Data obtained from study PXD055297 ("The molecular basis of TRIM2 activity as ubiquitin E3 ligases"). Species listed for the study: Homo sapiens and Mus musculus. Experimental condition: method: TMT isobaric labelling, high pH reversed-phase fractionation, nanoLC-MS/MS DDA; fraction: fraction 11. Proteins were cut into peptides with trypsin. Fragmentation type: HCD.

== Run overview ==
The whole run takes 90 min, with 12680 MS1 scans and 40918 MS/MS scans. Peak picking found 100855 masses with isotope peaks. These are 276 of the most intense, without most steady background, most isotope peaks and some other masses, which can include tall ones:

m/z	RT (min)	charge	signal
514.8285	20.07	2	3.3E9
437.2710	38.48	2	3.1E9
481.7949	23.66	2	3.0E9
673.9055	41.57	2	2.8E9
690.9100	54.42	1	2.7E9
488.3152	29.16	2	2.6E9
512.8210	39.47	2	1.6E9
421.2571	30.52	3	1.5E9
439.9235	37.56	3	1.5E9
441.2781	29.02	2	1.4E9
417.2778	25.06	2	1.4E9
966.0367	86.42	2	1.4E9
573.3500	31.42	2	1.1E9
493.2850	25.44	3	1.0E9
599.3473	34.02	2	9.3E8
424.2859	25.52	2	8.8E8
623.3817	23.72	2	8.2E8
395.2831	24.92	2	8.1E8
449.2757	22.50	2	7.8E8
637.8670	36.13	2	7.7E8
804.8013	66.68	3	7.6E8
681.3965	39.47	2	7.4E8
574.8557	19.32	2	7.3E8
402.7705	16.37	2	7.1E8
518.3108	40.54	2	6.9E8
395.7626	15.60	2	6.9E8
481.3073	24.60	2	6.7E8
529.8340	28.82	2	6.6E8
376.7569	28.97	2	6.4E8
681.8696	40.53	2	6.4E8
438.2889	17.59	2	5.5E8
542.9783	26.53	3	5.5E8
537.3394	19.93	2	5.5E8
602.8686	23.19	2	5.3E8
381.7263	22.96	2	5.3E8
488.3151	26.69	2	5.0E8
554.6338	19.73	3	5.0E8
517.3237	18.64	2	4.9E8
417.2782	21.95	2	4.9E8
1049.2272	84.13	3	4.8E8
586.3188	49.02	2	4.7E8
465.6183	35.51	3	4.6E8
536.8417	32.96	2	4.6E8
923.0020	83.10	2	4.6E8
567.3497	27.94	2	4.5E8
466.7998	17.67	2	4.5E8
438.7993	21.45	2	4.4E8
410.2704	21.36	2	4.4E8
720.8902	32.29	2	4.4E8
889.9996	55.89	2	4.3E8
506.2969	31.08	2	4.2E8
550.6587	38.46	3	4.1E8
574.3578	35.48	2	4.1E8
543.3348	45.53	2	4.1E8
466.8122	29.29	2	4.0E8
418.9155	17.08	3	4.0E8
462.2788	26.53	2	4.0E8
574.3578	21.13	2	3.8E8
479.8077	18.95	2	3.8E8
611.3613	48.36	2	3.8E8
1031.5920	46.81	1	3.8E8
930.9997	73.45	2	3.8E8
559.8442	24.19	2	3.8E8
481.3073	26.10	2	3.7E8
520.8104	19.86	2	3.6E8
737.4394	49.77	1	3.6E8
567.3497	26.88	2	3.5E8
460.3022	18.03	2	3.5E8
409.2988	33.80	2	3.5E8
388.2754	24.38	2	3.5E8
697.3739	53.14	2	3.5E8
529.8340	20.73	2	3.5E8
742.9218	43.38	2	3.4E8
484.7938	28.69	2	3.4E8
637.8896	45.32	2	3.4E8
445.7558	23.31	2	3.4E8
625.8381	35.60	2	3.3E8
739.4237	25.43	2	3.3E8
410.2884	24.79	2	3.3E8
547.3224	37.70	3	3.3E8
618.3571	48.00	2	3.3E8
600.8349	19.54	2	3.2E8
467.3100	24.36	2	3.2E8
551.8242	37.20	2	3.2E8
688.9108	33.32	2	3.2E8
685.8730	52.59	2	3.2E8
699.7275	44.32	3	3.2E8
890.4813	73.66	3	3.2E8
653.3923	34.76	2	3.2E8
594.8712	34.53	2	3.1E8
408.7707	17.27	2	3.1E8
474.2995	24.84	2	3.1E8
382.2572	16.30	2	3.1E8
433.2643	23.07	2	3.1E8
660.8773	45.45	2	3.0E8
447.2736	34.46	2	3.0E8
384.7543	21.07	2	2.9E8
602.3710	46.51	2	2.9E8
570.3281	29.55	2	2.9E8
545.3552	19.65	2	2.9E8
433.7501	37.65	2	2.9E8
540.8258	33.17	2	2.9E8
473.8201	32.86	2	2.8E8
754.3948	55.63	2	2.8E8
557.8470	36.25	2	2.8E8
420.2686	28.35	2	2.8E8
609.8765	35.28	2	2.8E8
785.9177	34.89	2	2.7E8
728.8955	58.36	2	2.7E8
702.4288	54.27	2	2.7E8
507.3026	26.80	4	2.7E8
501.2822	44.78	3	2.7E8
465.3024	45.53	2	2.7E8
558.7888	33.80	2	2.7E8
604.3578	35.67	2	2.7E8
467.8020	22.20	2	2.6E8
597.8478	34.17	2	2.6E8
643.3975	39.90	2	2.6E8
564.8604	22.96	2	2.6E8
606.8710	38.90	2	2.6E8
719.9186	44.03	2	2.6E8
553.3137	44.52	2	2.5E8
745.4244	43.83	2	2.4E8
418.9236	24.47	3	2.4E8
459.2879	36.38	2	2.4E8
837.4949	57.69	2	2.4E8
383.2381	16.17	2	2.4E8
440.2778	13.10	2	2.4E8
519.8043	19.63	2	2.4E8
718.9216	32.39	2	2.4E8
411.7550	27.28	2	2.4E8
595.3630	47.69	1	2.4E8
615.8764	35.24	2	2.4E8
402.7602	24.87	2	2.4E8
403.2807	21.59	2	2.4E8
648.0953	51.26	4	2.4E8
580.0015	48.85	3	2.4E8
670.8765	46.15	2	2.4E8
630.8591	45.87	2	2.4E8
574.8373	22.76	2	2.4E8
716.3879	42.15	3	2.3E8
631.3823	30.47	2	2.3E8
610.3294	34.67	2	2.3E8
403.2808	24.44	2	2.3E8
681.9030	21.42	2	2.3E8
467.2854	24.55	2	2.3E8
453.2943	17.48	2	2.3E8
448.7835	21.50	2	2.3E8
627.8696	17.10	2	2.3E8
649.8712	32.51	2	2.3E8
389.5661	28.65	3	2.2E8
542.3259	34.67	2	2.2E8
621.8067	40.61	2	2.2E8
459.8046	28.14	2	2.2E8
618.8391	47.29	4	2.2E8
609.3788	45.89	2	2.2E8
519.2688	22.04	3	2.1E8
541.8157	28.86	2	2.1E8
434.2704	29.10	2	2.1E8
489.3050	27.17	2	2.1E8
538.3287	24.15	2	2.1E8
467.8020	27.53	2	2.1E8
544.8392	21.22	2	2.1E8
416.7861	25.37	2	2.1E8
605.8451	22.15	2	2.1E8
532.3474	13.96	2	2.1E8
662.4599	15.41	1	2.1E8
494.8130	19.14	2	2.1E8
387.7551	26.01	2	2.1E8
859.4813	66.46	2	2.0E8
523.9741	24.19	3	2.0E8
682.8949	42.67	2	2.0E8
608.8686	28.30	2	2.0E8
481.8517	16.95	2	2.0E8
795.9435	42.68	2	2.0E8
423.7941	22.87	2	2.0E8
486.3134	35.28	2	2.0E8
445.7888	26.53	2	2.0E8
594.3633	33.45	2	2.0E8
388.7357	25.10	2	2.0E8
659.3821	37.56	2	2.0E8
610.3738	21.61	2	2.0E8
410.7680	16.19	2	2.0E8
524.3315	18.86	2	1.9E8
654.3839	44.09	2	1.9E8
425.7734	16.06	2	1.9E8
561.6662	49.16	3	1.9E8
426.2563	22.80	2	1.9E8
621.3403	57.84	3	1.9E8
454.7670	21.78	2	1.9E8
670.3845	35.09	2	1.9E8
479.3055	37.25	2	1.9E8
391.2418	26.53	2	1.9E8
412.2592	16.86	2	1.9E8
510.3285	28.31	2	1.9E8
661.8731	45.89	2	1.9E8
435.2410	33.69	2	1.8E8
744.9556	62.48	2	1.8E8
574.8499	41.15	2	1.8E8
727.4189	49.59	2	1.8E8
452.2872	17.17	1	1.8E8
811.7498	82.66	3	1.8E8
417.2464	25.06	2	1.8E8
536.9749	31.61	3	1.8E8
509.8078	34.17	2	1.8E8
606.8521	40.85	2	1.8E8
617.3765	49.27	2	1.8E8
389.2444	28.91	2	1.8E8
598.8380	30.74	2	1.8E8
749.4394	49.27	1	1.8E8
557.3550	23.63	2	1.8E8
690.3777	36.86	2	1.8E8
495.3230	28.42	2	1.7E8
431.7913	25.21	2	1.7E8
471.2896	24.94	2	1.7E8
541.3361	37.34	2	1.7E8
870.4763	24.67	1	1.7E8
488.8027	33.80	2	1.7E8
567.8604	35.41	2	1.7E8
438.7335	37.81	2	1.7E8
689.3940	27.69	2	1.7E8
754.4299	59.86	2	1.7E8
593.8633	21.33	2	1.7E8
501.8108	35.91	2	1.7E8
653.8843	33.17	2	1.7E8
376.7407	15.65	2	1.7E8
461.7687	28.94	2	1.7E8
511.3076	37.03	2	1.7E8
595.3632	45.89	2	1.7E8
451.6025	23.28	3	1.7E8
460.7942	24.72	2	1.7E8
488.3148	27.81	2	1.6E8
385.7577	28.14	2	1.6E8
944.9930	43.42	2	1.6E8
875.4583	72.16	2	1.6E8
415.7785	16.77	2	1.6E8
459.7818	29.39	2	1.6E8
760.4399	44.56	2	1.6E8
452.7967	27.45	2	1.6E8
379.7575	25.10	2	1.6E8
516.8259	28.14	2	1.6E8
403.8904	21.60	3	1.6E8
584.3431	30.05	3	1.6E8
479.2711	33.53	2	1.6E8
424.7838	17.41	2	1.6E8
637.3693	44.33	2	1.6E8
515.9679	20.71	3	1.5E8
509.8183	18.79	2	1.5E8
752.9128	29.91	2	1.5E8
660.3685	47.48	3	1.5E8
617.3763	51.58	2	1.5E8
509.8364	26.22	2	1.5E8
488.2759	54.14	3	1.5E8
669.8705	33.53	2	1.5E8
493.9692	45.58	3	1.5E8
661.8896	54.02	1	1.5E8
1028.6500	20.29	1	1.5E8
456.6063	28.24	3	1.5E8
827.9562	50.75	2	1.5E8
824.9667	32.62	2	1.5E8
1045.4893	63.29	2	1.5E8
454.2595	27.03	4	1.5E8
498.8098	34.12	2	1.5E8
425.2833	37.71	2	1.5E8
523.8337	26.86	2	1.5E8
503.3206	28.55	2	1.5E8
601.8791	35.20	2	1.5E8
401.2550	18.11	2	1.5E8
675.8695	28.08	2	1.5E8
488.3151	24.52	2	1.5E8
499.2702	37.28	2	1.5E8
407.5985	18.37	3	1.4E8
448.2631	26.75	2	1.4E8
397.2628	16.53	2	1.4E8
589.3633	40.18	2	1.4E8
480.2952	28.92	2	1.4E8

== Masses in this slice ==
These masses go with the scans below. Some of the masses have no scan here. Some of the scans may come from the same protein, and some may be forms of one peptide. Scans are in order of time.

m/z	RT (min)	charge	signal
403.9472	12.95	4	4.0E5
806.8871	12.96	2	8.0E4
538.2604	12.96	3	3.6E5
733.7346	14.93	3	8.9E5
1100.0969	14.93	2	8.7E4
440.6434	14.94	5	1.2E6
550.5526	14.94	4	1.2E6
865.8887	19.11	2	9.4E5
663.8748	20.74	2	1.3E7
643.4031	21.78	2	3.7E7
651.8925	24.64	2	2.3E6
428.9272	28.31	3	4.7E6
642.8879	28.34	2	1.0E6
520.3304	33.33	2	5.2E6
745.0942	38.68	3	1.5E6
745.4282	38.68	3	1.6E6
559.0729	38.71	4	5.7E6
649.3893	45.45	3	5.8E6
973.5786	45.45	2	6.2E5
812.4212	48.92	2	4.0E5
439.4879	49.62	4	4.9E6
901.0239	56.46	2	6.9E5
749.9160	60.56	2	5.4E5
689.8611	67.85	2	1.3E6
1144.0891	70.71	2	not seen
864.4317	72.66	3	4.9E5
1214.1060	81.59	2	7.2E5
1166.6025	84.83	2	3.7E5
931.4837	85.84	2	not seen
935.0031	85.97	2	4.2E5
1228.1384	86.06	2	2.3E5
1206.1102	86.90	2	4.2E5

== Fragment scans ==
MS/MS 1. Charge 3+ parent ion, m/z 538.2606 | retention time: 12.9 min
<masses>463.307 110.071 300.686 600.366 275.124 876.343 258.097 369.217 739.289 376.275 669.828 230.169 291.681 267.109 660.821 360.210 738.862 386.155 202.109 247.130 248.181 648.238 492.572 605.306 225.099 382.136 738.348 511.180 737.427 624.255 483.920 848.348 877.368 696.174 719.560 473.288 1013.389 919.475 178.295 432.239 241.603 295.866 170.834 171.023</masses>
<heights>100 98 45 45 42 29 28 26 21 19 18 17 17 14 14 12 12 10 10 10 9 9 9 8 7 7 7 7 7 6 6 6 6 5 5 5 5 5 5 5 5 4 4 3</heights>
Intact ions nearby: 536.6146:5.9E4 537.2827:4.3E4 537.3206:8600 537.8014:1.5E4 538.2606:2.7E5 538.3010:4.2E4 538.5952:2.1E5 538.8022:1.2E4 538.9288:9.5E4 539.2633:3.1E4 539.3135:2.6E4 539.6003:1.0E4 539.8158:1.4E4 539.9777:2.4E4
Assigned peaks: 376.275 y1; 463.307 y2; 600.366 y3; 300.686 y3^2; 737.427 y4; 369.217 y4^2; 605.306 y8^2; 669.828 y9^2; 492.572 y10^3; 275.124 b2; 648.238 b5; 876.343 b7; 291.681 y3-H2O^2; 360.210 y4-H2O^2; 660.821 y9-H2O^2; 386.155 b3-H2O; 247.130 a2; 848.348 a7; 225.099 int. HS; 267.109 int. HE; 382.136 int. HED; 511.180 int. HEDE; 110.071 imm(H); 230.169 tag ion
Ranking:
  HHEDEIDHHSK[TMT6plex], 99%
From: ATPase inhibitor, mitochondrial (Atp5if1, O35143)

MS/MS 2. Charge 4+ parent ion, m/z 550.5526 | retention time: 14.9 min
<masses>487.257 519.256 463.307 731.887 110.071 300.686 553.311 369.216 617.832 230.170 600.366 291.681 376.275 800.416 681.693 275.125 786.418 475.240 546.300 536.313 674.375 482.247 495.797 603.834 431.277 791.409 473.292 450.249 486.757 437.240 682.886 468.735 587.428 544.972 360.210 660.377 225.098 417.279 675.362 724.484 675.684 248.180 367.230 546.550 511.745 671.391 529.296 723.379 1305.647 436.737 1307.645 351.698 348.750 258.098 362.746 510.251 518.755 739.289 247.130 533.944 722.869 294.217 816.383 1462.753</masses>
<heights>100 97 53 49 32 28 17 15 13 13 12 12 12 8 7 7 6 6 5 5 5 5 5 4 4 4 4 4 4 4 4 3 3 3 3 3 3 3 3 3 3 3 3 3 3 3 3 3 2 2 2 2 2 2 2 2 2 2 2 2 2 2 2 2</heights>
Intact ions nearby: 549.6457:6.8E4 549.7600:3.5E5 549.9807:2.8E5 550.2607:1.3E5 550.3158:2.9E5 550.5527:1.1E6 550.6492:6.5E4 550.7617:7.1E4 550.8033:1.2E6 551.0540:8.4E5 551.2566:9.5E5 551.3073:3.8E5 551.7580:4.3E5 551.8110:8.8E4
Relative to scan 1, the neutral mass is about 586.42 Da heavier. Recurring here: scan 1's y1, y2, y3, y3^2 and y4^2.
Assigned peaks: 376.275 y1; 463.307 y2; 600.366 y3; 300.686 y3^2; 369.216 y4^2; 587.428 b1; 294.217 b1^2; 724.484 b2; 362.746 b2^2; 431.277 b3^2; 495.797 b4^2; 553.311 b5^2; 617.832 b6^2; 674.375 b7^2; 731.887 b8^2; 800.416 b9^2; 533.944 b9^3; 291.681 y3-H2O^2; 360.210 y4-H2O^2; 723.379 b8-NH3^2; 791.409 b9-H2O^2; 546.300 p-NH3^4; 225.098 int. HS; 247.130 int. HH-CO; 275.125 int. HH; 110.071 imm(H); 230.170 tag ion; 546.550 p-NH3^4 M+1
Ranking:
  [TMT6plex]-K[TMT6plex]HHEDEIDHHSK[TMT6plex], 99%
From: ATPase inhibitor, mitochondrial (Atp5if1, O35143)

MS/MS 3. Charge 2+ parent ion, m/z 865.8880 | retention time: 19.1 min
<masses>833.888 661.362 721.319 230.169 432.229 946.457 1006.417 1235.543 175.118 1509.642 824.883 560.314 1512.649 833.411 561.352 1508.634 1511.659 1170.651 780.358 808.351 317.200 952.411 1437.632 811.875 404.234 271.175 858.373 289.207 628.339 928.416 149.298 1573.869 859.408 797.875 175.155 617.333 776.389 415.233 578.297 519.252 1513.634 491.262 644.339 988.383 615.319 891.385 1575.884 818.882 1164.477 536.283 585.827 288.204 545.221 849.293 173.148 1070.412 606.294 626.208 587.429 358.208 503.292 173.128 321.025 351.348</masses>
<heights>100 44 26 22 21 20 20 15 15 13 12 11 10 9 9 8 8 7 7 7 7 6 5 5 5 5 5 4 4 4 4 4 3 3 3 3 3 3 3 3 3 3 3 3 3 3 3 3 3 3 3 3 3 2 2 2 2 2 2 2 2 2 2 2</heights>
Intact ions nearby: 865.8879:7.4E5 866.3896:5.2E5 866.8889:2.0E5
Assigned peaks: 175.118 y1; 288.204 y2; 503.292 y5; 560.314 y6; 661.362 y7; 776.389 y8; 317.200 b1; 432.229 b2; 606.294 b4; 721.319 b5; 808.351 b6; 1070.412 b8; 271.175 y2-NH3; 358.208 y3-NH3; 415.233 y4-NH3; 644.339 y7-NH3; 946.457 y10-CH4SO; 1235.543 y13-CH4SO; 891.385 b7-CH4SO; 1006.417 b8-CH4SO; 1164.477 b10-CH4SO; 289.207 a1; 404.234 a2; 491.262 a3; 578.297 a4; 780.358 a6; 833.888 p-CH4SO^2; 230.169 tag ion
Ranking:
  [TMT6plex]-SDSSDSM[Oxidation]DTGAGSIR, 99%
From: ATPase inhibitor, mitochondrial (Atp5if1, O35143)

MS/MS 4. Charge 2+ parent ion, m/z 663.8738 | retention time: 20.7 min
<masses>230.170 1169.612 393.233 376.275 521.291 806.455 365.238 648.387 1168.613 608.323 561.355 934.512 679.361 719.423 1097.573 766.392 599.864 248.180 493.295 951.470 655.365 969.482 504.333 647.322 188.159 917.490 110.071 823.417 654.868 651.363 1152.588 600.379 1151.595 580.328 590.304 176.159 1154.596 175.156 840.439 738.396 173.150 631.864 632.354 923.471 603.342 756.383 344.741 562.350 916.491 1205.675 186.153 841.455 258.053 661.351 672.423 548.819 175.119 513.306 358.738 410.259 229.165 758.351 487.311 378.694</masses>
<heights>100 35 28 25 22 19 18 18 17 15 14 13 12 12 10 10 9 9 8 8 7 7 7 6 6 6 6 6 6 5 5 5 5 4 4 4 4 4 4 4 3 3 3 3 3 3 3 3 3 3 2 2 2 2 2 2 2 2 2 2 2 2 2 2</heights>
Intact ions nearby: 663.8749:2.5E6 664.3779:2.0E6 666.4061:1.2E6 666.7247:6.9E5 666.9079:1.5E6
Assigned peaks: 376.275 y1; 504.333 y2; 561.355 y3; 648.387 y4; 719.423 y5; 806.455 y6; 934.512 y7; 393.233 b1; 521.291 b2; 608.323 b3; 679.361 b4; 766.392 b5; 823.417 b6; 951.470 b7; 487.311 y2-NH3; 917.490 y7-NH3; 661.351 b4-H2O; 365.238 a1; 493.295 a2; 580.328 a3; 651.363 a4; 738.396 a5; 923.471 a7; 654.868 p-H2O^2; 655.365 p-NH3^2; 230.170 tag ion
Ranking:
  [TMT6plex]-YQSASGQK[TMT6plex], 99%
From: Tetratricopeptide repeat protein 5 (Ttc5, Q99LG4)

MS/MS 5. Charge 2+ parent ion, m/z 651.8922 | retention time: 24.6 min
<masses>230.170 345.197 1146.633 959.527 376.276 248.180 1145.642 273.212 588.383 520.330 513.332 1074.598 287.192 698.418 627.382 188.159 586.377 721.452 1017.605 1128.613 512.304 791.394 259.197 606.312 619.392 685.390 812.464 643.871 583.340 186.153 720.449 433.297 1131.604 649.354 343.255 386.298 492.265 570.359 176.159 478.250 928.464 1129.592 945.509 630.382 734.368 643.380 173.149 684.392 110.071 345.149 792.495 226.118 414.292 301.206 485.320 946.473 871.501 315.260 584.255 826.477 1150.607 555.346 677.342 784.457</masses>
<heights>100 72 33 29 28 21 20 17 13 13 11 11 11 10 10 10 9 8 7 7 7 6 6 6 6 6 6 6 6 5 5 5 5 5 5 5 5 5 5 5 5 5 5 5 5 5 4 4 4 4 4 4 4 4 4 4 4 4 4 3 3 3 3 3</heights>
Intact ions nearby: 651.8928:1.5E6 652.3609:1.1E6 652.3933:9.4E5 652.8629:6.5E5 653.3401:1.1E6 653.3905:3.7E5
Assigned peaks: 376.276 y1; 433.297 y2; 520.330 y3; 619.392 y4; 720.449 y5; 287.192 b1; 512.304 b3; 583.340 b4; 684.392 b5; 259.197 a1; 555.346 a4; 643.380 p-NH3^2; 230.170 tag ion
Ranking:
  [TMT6plex]-GPQATVSGK[TMT6plex], 90%
From: Testis-specific Y-encoded-like protein 5 (Tspyl5, Q69ZB3)

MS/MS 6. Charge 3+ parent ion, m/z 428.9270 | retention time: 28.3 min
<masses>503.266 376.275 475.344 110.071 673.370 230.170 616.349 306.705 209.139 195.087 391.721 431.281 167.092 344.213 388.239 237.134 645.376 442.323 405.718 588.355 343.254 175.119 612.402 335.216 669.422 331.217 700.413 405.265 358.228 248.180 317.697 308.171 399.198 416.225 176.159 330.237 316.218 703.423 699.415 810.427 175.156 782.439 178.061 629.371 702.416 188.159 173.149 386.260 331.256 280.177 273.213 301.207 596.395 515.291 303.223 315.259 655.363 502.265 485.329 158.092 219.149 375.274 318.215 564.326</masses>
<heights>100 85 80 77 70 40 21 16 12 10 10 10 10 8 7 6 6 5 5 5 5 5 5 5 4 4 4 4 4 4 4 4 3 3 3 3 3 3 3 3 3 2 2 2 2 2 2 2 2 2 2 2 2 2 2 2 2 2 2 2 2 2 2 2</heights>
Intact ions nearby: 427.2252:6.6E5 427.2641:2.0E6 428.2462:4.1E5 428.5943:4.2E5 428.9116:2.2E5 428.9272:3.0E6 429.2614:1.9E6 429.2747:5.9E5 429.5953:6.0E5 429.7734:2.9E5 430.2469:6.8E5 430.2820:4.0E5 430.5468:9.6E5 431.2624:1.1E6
Assigned peaks: 376.275 y1; 475.344 y2; 612.402 y3; 306.705 y3^2; 669.422 y4; 335.216 y4^2; 331.217 b1; 388.239 b2; 503.266 b3; 616.349 b4; 673.370 b5; 810.427 b6; 405.718 b6^2; 655.363 b5-H2O; 303.223 a1; 588.355 a4; 645.376 a5; 782.439 a6; 167.092 int. GH-CO; 195.087 int. GH; 209.139 int. HV-CO; 237.134 int. HV; 308.171 int. LGH; 110.071 imm(H); 230.170 tag ion
Ranking:
  [TMT6plex]-TGDLGHVK[TMT6plex], 99%
From: Trafficking protein particle complex subunit 9 (Trappc9, Q3U0M1)

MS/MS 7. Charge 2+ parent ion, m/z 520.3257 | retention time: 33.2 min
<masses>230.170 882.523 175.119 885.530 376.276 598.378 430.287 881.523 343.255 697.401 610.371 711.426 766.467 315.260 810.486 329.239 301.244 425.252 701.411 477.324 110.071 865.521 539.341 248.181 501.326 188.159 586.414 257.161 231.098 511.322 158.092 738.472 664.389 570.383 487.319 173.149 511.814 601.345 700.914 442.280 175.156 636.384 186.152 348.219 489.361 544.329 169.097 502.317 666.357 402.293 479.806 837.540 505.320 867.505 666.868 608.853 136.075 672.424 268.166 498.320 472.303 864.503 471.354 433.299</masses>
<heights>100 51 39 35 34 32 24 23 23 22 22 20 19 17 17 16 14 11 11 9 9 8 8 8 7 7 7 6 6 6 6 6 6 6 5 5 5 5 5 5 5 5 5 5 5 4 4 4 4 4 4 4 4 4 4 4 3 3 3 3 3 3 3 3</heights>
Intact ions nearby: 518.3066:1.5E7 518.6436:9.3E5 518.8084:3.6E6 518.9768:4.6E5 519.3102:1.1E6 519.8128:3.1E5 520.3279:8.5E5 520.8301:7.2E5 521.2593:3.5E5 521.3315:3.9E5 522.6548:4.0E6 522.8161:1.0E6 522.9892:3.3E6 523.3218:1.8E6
Assigned peaks: 175.119 y1; 442.280 y4; 257.161 y5^2; 610.371 y6; 697.401 y7; 343.255 b1; 430.287 b2; 598.378 b4; 766.467 b6; 158.092 y1-NH3; 425.252 y4-NH3; 315.260 a1; 402.293 a2; 570.383 a4; 738.472 a6; 511.322 p-H2O^2; 511.814 p-NH3^2; 268.166 int. PAV; 230.170 tag ion
Ranking:
  [TMT6plex]-LSPAPAVR, 99%
From: Testis-specific Y-encoded-like protein 5 (Tspyl5, Q69ZB3)

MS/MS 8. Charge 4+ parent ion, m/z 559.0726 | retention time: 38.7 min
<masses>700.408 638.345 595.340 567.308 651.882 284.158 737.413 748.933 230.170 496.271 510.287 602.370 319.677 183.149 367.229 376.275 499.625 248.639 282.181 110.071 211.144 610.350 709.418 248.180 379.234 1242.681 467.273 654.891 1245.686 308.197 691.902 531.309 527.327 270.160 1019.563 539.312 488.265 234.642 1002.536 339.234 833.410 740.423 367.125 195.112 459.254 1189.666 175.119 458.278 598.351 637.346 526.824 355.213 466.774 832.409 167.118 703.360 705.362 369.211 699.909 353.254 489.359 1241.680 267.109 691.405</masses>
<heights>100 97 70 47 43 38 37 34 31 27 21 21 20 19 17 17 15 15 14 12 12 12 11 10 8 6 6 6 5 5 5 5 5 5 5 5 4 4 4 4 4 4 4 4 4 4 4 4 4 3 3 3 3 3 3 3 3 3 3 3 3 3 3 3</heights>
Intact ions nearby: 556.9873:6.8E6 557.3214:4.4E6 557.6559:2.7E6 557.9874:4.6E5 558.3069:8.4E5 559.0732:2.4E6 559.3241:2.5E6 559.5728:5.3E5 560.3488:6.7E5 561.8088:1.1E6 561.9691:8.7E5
Assigned peaks: 376.275 y1; 602.370 y3; 466.774 y6^2; 1019.563 y7; 510.287 y7^2; 1189.666 y9; 595.340 y9^2; 651.882 y10^2; 700.408 y11^2; 467.273 y11^3; 748.933 y12^2; 499.625 y12^3; 367.229 b1; 496.271 b2; 248.639 b2^2; 567.308 b3; 284.158 b3^2; 638.345 b4; 319.677 b4^2; 737.413 b5; 369.211 b5^2; 1002.536 y7-NH3; 691.405 y11-H2O^2; 740.423 y12-NH3^2; 339.234 a1; 539.312 a3; 610.350 a4; 709.418 a5; 167.118 int. PP-CO; 183.149 int. PL-CO; 195.112 int. PP; 211.144 int. PL; 282.181 int. PLA; 308.197 int. PPL; 379.234 int. PPLA; 110.071 imm(H); 230.170 tag ion
Ranking:
  [TMT6plex]-HEAAVPPLAVSSSRPEK[TMT6plex], 99%
From: Zinc finger CCCH domain-containing protein 14 (Zc3h14, Q8BJ05)

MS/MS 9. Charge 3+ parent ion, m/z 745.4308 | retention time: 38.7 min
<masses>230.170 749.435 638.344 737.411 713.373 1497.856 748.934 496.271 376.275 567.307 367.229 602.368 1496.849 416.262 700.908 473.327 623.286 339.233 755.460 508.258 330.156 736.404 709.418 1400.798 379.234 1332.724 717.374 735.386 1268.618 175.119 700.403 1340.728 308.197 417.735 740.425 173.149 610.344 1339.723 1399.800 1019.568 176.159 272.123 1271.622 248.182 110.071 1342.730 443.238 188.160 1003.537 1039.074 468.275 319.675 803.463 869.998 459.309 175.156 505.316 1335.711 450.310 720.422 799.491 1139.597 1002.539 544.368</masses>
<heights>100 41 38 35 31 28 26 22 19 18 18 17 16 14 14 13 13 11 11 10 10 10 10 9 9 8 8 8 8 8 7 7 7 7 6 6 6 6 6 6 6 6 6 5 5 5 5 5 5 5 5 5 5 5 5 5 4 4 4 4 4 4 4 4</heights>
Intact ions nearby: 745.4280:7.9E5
Assigned peaks: 376.275 y1; 505.316 y2; 602.368 y3; 1019.568 y7; 1399.800 y11; 700.403 y11^2; 1496.849 y12; 748.934 y12^2; 367.229 b1; 496.271 b2; 567.307 b3; 638.344 b4; 319.675 b4^2; 737.411 b5; 417.735 b6^2; 1002.539 y7-NH3; 740.425 y12-NH3^2; 339.233 a1; 468.275 a2; 610.344 a4; 709.418 a5; 272.123 int. EAA; 308.197 int. PPL; 379.234 int. PPLA; 110.071 imm(H); 230.170 tag ion; 700.908 y11^2 M+1; 749.435 y12^2 M+1; 1003.537 y7-NH3 M+1; 1400.798 y11 M+1; 1497.856 y12 M+1
Ranking:
  [TMT6plex]-HEAAVPPLAVSSSRPEK[TMT6plex] via the M+1 peak, 99%
From: Zinc finger CCCH domain-containing protein 14 (Zc3h14, Q8BJ05)

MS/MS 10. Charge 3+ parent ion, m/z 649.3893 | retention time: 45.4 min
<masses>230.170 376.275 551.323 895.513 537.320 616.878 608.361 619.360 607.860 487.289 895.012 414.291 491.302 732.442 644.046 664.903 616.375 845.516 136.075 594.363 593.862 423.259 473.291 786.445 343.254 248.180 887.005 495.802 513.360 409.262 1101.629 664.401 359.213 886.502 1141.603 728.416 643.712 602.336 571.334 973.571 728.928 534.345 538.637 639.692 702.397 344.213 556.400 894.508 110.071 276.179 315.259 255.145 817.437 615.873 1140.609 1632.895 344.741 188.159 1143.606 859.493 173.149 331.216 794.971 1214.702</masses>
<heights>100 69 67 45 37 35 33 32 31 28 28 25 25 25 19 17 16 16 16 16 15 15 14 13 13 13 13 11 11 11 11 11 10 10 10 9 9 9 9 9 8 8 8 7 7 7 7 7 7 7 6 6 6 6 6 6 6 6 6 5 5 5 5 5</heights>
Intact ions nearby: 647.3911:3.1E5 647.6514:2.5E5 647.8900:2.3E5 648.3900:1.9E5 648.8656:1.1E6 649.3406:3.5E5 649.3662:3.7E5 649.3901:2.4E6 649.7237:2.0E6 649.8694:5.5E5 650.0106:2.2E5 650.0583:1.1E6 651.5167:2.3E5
Assigned peaks: 376.275 y1; 491.302 y2; 619.360 y3; 732.442 y4; 359.213 b1; 845.516 b3; 423.259 b3^2; 973.571 b4; 487.289 b4^2; 1101.629 b5; 551.323 b5^2; 1214.702 b6; 607.860 b6^2; 664.401 b7^2; 473.291 y2-H2O; 602.336 y3-NH3; 331.216 a1; 643.712 p-NH3^3; 230.170 tag ion; 608.361 b6^2 M+1; 644.046 p-NH3^3 M+1; 664.903 b7^2 M+1
Ranking:
  [TMT6plex]-EK[TMT6plex]EQQLLQDK[TMT6plex], 99%
From: Arginine/serine-rich protein PNISR (Pnisr, A2AJT4)

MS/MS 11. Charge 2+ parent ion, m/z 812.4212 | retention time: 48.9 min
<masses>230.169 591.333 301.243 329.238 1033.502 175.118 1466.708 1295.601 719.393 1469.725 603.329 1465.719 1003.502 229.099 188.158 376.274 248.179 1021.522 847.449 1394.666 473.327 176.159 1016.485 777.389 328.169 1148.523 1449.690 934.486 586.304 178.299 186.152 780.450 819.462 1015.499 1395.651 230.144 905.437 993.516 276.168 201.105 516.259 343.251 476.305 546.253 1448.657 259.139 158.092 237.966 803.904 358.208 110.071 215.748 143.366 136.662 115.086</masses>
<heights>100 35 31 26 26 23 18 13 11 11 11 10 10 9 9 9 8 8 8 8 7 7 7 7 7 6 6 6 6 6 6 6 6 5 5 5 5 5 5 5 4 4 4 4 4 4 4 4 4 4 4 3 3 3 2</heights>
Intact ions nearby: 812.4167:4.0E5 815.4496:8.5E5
Assigned peaks: 175.118 y1; 276.168 y2; 603.329 y5; 777.389 y7; 905.437 y8; 1033.502 y9; 1148.523 y10; 1295.601 y11; 329.238 b1; 476.305 b2; 591.333 b3; 719.393 b4; 847.449 b5; 934.486 b6; 1021.522 b7; 158.092 y1-NH3; 259.139 y2-NH3; 358.208 y3-NH3; 586.304 y5-NH3; 1015.499 y9-H2O; 1016.485 y9-NH3; 1003.502 b7-H2O; 301.243 a1; 993.516 a7; 803.904 p-NH3^2; 201.105 int. PM-CO; 229.099 int. PM; 328.169 int. PMV; 230.169 tag ion
Ranking:
  [TMT6plex]-VFDQQSSPMVTR, 99%
From: Phosphatidylinositol 3,4,5-trisphosphate 5-phosphatase 2 (Inppl1, Q6P549)

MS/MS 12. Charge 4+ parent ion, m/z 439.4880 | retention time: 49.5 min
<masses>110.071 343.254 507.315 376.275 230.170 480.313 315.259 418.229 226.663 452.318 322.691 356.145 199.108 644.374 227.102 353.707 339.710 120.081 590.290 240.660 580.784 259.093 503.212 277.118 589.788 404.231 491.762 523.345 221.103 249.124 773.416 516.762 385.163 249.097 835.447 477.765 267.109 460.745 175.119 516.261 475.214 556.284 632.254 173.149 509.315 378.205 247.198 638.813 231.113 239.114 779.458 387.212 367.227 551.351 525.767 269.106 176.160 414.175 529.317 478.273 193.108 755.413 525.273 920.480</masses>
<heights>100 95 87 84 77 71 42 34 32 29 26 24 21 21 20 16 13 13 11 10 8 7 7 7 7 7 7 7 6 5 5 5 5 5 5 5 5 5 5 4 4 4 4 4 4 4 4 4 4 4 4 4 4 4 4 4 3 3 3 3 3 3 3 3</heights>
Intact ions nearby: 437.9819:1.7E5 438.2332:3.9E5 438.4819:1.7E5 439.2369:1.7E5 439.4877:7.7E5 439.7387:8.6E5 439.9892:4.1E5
Assigned peaks: 376.275 y1; 507.315 y2; 644.374 y3; 322.691 y3^2; 773.416 y4; 387.212 y4^2; 920.480 y5; 460.745 y5^2; 525.273 y6^2; 589.788 y7^2; 343.254 b1; 480.313 b2; 240.660 b2^2; 353.707 b4^2; 835.447 b5; 418.229 b5^2; 491.762 b6^2; 556.284 b7^2; 755.413 y4-H2O; 378.205 y4-H2O^2; 516.261 y6-H2O^2; 580.784 y7-H2O^2; 315.259 a1; 452.318 a2; 199.108 int. PE-CO; 227.102 int. PE; 239.114 int. EH-CO; 249.097 int. EH-H2O; 249.124 int. EF-CO; 259.093 int. EE; 267.109 int. EH; 269.106 int. HM; 277.118 int. EF; 356.145 int. PEE; 414.175 int. FEH; 503.212 int. PEEF; 632.254 int. PEEFE; 110.071 imm(H); 120.081 imm(F); 230.170 tag ion; 516.762 y6-H2O^2 M+1
Ranking:
  [TMT6plex]-LHPEEFEHMK[TMT6plex], 99%
From: Reticulocalbin-1 (Rcn1, Q05186)

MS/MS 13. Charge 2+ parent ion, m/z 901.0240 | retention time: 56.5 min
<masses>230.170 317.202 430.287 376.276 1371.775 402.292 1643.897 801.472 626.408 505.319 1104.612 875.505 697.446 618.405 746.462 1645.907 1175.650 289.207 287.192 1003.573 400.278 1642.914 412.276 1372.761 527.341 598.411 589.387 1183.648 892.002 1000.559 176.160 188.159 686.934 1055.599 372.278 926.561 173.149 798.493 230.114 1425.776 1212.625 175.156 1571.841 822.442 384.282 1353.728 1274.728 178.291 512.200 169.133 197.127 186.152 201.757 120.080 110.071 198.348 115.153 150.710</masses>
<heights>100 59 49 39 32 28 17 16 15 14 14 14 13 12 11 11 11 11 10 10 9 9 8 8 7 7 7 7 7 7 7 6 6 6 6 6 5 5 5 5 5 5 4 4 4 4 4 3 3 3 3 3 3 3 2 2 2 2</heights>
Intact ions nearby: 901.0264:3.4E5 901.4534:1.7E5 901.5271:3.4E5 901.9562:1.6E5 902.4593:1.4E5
Assigned peaks: 376.276 y1; 505.319 y2; 618.405 y3; 746.462 y4; 875.505 y5; 1104.612 y7; 1175.650 y8; 1274.728 y9; 1371.775 y10; 317.202 b1; 430.287 b2; 527.341 b3; 626.408 b4; 697.446 b5; 798.493 b6; 926.561 b7; 1055.599 b8; 1183.648 b9; 1425.776 b11; 412.276 b2-H2O; 289.207 a1; 402.292 a2; 598.411 a4; 169.133 int. PV-CO; 197.127 int. PV; 230.114 int. TQ; 230.170 tag ion
Ranking:
  [TMT6plex]-SLPVATQEQLEK[TMT6plex], 99%
From: RING finger protein 145 (Rnf145, Q5SWK7)

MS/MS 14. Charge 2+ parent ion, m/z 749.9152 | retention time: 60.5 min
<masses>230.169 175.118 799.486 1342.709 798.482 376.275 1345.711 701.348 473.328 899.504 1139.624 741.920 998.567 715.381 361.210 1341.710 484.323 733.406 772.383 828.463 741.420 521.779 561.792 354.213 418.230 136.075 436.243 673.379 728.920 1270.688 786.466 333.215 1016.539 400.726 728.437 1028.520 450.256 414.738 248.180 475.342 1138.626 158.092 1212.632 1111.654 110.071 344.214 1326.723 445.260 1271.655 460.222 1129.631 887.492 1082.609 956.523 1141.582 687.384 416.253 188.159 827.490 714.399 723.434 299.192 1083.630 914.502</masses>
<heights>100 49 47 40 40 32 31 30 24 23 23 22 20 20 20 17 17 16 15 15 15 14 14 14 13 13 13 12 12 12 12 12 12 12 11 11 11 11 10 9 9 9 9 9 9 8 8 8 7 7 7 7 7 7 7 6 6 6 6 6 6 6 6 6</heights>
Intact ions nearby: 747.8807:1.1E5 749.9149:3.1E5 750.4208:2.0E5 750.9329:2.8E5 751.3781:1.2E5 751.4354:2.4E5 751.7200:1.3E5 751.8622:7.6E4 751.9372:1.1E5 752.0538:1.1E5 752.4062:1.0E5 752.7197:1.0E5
Assigned peaks: 175.118 y1; 798.482 y8; 1138.626 y12; 361.210 b1; 418.230 b2; 701.348 b5; 772.383 b6; 158.092 y1-NH3; 333.215 a1; 230.169 tag ion
Ranking:
  [TMT6plex]-MGPADAPSALALR, 90%
From: Small integral membrane protein 10 like 1 (Smim10l1, A0A087WNQ7)

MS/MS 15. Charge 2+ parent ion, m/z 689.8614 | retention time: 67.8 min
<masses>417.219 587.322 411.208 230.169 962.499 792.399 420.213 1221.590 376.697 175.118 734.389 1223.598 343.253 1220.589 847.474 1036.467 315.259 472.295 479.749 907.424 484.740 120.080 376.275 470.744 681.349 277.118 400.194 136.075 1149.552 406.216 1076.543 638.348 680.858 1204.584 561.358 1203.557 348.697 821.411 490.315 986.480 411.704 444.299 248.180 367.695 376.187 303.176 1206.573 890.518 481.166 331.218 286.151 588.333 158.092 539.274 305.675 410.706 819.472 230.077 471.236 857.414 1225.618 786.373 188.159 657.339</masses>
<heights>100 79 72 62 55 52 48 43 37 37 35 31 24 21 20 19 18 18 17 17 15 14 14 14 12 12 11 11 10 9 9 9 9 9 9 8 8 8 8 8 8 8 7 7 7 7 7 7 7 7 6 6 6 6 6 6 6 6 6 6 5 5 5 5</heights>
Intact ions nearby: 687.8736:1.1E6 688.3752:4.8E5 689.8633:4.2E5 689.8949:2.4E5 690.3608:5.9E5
Assigned peaks: 175.118 y1; 303.176 y2; 417.219 y3; 792.399 y6; 907.424 y7; 1036.467 y8; 343.253 b1; 472.295 b2; 587.322 b3; 734.389 b4; 847.474 b5; 962.499 b6; 1076.543 b7; 158.092 y1-NH3; 286.151 y2-NH3; 400.194 y3-NH3; 315.259 a1; 444.299 a2; 680.858 p-H2O^2; 681.349 p-NH3^2; 230.077 int. DN; 376.187 int. DFL; 120.080 imm(F); 230.169 tag ion
Ranking:
  [TMT6plex]-LEDFLDNQR, 99%
From: Serine/threonine-protein kinase N2 (Pkn2, Q8BWW9)

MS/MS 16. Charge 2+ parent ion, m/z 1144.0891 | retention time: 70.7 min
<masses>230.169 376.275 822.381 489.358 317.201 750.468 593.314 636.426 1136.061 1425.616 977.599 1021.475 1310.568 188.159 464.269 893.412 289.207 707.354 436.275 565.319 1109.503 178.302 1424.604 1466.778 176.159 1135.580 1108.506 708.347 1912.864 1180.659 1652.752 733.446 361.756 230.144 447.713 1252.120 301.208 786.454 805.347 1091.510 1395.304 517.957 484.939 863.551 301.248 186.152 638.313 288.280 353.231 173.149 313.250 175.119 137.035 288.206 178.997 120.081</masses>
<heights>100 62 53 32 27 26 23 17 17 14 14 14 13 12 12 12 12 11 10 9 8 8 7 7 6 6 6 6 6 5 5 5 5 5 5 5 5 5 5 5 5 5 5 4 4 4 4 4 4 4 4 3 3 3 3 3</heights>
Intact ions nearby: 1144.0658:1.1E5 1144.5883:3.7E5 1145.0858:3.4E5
Assigned peaks: 376.275 y1; 489.358 y2; 636.426 y3; 750.468 y4; 863.551 y5; 977.599 y6; 317.201 b1; 464.269 b2; 593.314 b3; 707.354 b4; 822.381 b5; 893.412 b6; 1021.475 b7; 1108.506 b8; 1310.568 b10; 1424.604 b11; 733.446 y4-NH3; 805.347 b5-NH3; 289.207 a1; 436.275 a2; 565.319 a3; 120.081 imm(F); 230.169 tag ion; 1109.503 b8 M+1
Ranking:
  [TMT6plex]-SFENDAQSSDNINFLK[TMT6plex], 99%
From: Phosphatidylinositol 3,4,5-trisphosphate 5-phosphatase 2 (Inppl1, Q6P549)

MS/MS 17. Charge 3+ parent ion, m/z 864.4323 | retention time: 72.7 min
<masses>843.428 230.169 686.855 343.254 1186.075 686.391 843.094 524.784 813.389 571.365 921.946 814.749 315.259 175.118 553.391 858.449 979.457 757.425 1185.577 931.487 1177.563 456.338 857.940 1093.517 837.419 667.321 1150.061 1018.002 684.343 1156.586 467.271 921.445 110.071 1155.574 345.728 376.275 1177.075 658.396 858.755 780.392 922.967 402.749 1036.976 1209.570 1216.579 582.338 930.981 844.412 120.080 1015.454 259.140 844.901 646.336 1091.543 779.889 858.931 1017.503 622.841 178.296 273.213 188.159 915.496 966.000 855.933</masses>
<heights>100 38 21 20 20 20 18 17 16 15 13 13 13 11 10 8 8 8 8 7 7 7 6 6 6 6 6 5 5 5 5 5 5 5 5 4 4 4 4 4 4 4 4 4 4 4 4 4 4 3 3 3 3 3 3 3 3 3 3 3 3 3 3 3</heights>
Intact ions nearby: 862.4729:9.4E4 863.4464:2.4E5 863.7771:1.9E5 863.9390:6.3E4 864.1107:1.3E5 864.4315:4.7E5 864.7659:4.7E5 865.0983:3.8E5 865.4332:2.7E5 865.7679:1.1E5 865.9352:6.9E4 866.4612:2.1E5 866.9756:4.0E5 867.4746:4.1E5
Assigned peaks: 175.118 y1; 684.343 y5; 813.389 y6; 1015.454 y8; 686.855 y9^2; 779.889 y11^2; 844.412 y12^2; 343.254 b1; 456.338 b2; 571.365 b3; 686.391 b4; 757.425 b5; 259.140 y2-NH3; 667.321 y5-NH3; 1155.574 b9-CH4SO; 315.259 a1; 658.396 a4; 843.094 p-CH4SO^3; 858.755 p-NH3^3; 120.080 imm(F); 230.169 tag ion; 780.392 y11^2 M+1; 1156.586 b9-CH4SO M+1
Ranking:
  [TMT6plex]-LLDDAM[Oxidation]EADK[TMT6plex]SDEW[Trp->Kynurenin]FATR, 85%
  something unlisted, 15%
From: Glyoxalase domain-containing protein 4 (Glod4, Q9CPV4)

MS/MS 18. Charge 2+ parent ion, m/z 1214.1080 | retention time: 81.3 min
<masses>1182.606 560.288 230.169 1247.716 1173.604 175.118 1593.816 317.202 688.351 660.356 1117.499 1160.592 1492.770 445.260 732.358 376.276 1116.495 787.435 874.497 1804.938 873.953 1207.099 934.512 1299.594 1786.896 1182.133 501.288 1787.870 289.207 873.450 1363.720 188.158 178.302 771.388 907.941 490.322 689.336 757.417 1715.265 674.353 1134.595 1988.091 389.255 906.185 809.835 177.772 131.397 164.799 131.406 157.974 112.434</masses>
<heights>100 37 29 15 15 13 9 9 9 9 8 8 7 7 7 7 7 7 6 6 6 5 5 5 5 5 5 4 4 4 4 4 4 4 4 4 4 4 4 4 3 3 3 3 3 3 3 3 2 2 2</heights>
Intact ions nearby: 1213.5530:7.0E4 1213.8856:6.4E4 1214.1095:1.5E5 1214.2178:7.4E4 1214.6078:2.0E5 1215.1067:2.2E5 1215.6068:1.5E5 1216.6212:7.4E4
Assigned peaks: 175.118 y1; 389.255 y3; 674.353 y6; 787.435 y7; 934.512 y8; 1247.716 y11; 317.202 b1; 445.260 b2; 560.288 b3; 688.351 b4; 771.388 b5-CH4SO; 1116.495 b8-CH4SO; 289.207 a1; 660.356 a4; 230.169 tag ion; 1117.499 b8-CH4SO M+1
Ranking:
  [TMT6plex]-SQDQM[Oxidation]TEDLSLFLGNNTIR, 99%
From: Zinc finger CCCH domain-containing protein 14 (Zc3h14, Q8BJ05)

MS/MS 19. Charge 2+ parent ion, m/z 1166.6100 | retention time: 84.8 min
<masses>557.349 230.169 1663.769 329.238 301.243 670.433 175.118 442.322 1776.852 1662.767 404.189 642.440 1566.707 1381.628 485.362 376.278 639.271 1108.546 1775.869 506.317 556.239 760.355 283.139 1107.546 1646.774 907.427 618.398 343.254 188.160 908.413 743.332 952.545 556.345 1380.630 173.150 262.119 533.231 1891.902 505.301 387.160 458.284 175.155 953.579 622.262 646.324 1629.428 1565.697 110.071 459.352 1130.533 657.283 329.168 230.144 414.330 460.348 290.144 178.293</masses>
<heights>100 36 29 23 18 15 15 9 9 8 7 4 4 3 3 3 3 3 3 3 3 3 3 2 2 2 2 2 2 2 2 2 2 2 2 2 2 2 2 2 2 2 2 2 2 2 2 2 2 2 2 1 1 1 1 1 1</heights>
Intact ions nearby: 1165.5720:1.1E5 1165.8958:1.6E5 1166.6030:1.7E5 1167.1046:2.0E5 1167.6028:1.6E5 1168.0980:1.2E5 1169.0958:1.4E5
Assigned peaks: 175.118 y1; 290.144 y2; 404.189 y3; 533.231 y4; 646.324 y5; 760.355 y6; 907.427 y7; 1107.546 y9; 1380.630 y12; 1565.697 y14; 1662.767 y15; 1775.869 y16; 329.238 b1; 442.322 b2; 557.349 b3; 670.433 b4; 387.160 y3-NH3; 743.332 y6-NH3; 301.243 a1; 414.330 a2; 642.440 a4; 262.119 int. FN; 283.139 int. PGQ; 556.239 int. PGQGSE; 230.169 tag ion
Ranking:
  [TMT6plex]-VLDIPGQGSETVFNIENDR, 90%
From: Serine/threonine-protein kinase N2 (Pkn2, Q8BWW9)

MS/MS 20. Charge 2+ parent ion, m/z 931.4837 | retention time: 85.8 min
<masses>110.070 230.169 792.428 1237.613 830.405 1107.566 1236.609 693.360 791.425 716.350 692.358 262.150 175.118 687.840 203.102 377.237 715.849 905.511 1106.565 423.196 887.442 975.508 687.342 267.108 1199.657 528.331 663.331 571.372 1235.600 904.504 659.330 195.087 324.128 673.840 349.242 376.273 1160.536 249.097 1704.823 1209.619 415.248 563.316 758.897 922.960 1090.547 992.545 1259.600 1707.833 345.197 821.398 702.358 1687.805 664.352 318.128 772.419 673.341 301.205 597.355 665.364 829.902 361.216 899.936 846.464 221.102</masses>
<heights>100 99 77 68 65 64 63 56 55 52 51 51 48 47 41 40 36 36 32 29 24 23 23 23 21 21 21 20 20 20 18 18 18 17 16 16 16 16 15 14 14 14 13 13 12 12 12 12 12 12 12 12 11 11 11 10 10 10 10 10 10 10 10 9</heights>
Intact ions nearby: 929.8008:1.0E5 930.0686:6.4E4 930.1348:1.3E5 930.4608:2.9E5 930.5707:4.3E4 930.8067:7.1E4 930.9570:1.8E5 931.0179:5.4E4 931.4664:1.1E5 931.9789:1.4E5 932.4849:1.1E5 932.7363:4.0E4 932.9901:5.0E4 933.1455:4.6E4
Assigned peaks: nothing assigned
Ranking: unassigned

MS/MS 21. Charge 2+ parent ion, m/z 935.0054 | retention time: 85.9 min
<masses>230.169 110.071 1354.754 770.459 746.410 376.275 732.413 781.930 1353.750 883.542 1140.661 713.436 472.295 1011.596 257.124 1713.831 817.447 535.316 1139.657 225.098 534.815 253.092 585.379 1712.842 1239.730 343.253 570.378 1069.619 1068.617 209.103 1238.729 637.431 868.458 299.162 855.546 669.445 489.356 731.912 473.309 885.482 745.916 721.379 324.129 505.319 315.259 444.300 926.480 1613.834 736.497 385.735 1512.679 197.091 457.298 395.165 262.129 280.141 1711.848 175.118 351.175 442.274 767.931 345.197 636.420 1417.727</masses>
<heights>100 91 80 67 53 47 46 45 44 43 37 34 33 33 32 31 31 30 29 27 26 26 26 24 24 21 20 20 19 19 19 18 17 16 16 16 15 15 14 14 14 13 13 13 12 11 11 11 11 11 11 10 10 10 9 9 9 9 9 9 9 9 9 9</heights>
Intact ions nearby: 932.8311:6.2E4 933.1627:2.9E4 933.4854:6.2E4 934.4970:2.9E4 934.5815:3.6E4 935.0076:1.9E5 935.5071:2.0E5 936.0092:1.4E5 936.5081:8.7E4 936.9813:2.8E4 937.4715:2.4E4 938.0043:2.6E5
Assigned peaks: 343.253 b1; 472.295 b2; 585.379 b3; 713.436 b4; 770.459 b5; 883.542 b6; 1011.596 b7; 1068.617 b8; 1139.657 b9; 1238.729 b10; 1353.750 b11; 745.916 b12^2; 315.259 a1; 444.300 a2; 855.546 a6; 257.124 int. QGA; 280.141 int. HAA; 324.129 int. DHA; 351.175 int. HAAA; 395.165 int. DHAA; 110.071 imm(H); 230.169 tag ion; 1069.619 b8 M+1; 1140.661 b9 M+1; 1239.730 b10 M+1
Ranking:
  [TMT6plex]-LELQGIQGAVDHAAAF, 99%
From: Glyoxalase domain-containing protein 4 (Glod4, Q9CPV4)

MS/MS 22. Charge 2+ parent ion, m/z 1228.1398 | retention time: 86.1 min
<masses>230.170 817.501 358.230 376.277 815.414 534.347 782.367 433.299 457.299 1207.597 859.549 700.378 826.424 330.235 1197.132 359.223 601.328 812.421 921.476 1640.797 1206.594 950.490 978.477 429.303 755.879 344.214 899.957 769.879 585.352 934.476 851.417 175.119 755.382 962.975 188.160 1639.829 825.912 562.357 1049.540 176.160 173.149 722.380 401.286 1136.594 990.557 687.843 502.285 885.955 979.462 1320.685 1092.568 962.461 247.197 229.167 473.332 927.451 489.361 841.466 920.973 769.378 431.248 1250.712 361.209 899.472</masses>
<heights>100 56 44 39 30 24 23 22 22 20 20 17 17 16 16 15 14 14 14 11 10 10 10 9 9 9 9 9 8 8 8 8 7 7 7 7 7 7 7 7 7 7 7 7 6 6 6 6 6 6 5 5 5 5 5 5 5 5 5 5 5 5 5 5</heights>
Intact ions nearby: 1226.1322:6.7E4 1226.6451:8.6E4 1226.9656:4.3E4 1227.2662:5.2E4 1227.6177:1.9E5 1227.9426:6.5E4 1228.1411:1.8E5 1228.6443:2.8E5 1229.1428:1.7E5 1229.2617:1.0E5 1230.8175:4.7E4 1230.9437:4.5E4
Assigned peaks: 376.277 y1; 433.299 y2; 534.347 y3; 817.501 y6; 1049.540 y17^2; 358.230 b1; 457.299 b2; 585.352 b3; 815.414 b5; 978.477 b6; 1206.594 b8; 927.451 y15-NH3^2; 330.235 a1; 429.303 a2; 230.170 tag ion
Ranking:
  [TMT6plex]-QVQDDYLDLFGDPSVTGK[TMT6plex], 99%
From: Farnesyl pyrophosphate synthase (Fdps, Q920E5)

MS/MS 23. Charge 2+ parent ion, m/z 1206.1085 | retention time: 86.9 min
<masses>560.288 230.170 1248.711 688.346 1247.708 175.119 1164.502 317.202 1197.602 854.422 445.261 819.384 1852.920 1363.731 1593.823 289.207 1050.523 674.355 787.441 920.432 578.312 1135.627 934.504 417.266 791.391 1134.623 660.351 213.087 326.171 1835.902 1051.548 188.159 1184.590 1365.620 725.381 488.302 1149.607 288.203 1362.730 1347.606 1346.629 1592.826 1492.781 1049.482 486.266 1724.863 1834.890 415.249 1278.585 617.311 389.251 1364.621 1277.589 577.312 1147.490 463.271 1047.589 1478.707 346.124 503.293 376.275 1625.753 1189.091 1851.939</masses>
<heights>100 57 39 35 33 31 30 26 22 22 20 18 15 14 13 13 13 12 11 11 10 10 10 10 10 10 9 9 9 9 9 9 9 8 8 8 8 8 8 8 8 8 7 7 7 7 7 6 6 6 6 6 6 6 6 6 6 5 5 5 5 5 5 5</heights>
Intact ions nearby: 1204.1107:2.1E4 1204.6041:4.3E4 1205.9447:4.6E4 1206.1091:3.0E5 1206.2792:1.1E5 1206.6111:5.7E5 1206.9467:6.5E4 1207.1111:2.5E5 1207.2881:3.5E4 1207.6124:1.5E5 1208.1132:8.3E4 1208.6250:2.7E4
Against scan 18, this peptide measures about 16.00 Da lighter. Recurring here: that scan's b3, b4, y1, y3, y6, y7, y8 and y11.
Assigned peaks: 175.119 y1; 288.203 y2; 389.251 y3; 503.293 y4; 674.355 y6; 787.441 y7; 934.504 y8; 1047.589 y9; 1134.623 y10; 1247.708 y11; 1362.730 y12; 1592.826 y14; 1851.939 y16; 317.202 b1; 445.261 b2; 560.288 b3; 688.346 b4; 819.384 b5; 920.432 b6; 1049.482 b7; 1164.502 b8; 1277.589 b9; 1364.621 b10; 486.266 y4-NH3; 1834.890 y16-NH3; 289.207 a1; 417.266 a2; 660.351 a4; 791.391 a5; 1197.602 p-NH3^2; 346.124 int. TED; 230.170 tag ion; 1135.627 y10 M+1; 1248.711 y11 M+1; 1278.585 b9 M+1; 1365.620 b10 M+1; 1593.823 y14 M+1; 1835.902 y16-NH3 M+1
Ranking:
  [TMT6plex]-SQDQMTEDLSLFLGNNTIR, 99%
From: Zinc finger CCCH domain-containing protein 14 (Zc3h14, Q8BJ05)

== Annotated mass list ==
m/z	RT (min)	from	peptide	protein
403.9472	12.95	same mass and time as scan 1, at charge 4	HHEDEIDHHSK[TMT6plex]	Atp5if1
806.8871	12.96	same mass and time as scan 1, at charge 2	HHEDEIDHHSK[TMT6plex]	Atp5if1
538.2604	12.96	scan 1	HHEDEIDHHSK[TMT6plex]	Atp5if1
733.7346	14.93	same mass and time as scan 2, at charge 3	[TMT6plex]-K[TMT6plex]HHEDEIDHHSK[TMT6plex]	Atp5if1
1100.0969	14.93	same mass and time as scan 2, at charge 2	[TMT6plex]-K[TMT6plex]HHEDEIDHHSK[TMT6plex]	Atp5if1
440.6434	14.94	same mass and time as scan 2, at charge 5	[TMT6plex]-K[TMT6plex]HHEDEIDHHSK[TMT6plex]	Atp5if1
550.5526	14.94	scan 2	[TMT6plex]-K[TMT6plex]HHEDEIDHHSK[TMT6plex]	Atp5if1
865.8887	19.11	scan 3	[TMT6plex]-SDSSDSM[Oxidation]DTGAGSIR	Atp5if1
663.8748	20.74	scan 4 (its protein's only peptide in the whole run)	[TMT6plex]-YQSASGQK[TMT6plex]	Ttc5 (rests on one peptide)
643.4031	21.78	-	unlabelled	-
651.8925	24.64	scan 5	[TMT6plex]-GPQATVSGK[TMT6plex]	Tspyl5
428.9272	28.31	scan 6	[TMT6plex]-TGDLGHVK[TMT6plex]	Trappc9
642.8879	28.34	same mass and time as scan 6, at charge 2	[TMT6plex]-TGDLGHVK[TMT6plex]	Trappc9
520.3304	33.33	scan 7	[TMT6plex]-LSPAPAVR	Tspyl5
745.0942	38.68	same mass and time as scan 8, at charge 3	[TMT6plex]-HEAAVPPLAVSSSRPEK[TMT6plex]	Zc3h14
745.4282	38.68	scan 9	[TMT6plex]-HEAAVPPLAVSSSRPEK[TMT6plex] via the M+1 peak	Zc3h14
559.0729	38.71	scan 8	[TMT6plex]-HEAAVPPLAVSSSRPEK[TMT6plex]	Zc3h14
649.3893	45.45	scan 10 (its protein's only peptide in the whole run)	[TMT6plex]-EK[TMT6plex]EQQLLQDK[TMT6plex]	Pnisr (rests on one peptide)
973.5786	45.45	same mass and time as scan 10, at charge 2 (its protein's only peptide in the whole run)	[TMT6plex]-EK[TMT6plex]EQQLLQDK[TMT6plex]	Pnisr (rests on one peptide)
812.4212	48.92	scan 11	[TMT6plex]-VFDQQSSPMVTR	Inppl1
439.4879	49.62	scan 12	[TMT6plex]-LHPEEFEHMK[TMT6plex]	Rcn1
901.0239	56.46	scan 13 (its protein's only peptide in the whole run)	[TMT6plex]-SLPVATQEQLEK[TMT6plex]	Rnf145 (rests on one peptide)
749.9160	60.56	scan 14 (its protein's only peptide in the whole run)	[TMT6plex]-MGPADAPSALALR	Smim10l1 (rests on one peptide)
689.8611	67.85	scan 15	[TMT6plex]-LEDFLDNQR	Pkn2
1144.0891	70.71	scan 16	[TMT6plex]-SFENDAQSSDNINFLK[TMT6plex]	Inppl1
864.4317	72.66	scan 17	[TMT6plex]-LLDDAM[Oxidation]EADK[TMT6plex]SDEW[Trp->Kynurenin]FATR	Glod4
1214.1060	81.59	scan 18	[TMT6plex]-SQDQM[Oxidation]TEDLSLFLGNNTIR	Zc3h14
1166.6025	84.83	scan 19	[TMT6plex]-VLDIPGQGSETVFNIENDR	Pkn2
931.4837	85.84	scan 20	unlabelled	-
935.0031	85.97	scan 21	[TMT6plex]-LELQGIQGAVDHAAAF	Glod4
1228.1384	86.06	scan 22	[TMT6plex]-QVQDDYLDLFGDPSVTGK[TMT6plex]	Fdps
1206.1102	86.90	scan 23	[TMT6plex]-SQDQMTEDLSLFLGNNTIR	Zc3h14

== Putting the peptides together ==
- Scans 1, 2 and 3: 3 peptides of ATPase inhibitor, mitochondrial (Atp5if1, O35143). These scans cover residues 27-41 and 72-83 of its 106 residues.
- Scans 5 and 7: 2 peptides of Testis-specific Y-encoded-like protein 5 (Tspyl5, Q69ZB3). These scans cover residues 152-160 and 396-403 of its 406 residues.
- Scans 8, 9, 18 and 23: 2 peptides of Zinc finger CCCH domain-containing protein 14 (Zc3h14, Q8BJ05). These scans cover residues 43-61 and 110-126 of its 735 residues.
- Scans 11 and 16: 2 peptides of Phosphatidylinositol 3,4,5-trisphosphate 5-phosphatase 2 (Inppl1, Q6P549). These scans cover residues 235-246 and 781-796 of its 1257 residues.
- Scans 15 and 19: 2 peptides of Serine/threonine-protein kinase N2 (Pkn2, Q8BWW9). These scans cover residues 450-458 and 594-612 of its 983 residues.
- Scans 17 and 21: 2 peptides of Glyoxalase domain-containing protein 4 (Glod4, Q9CPV4). These scans cover residues 184-199 and 274-291 of its 298 residues.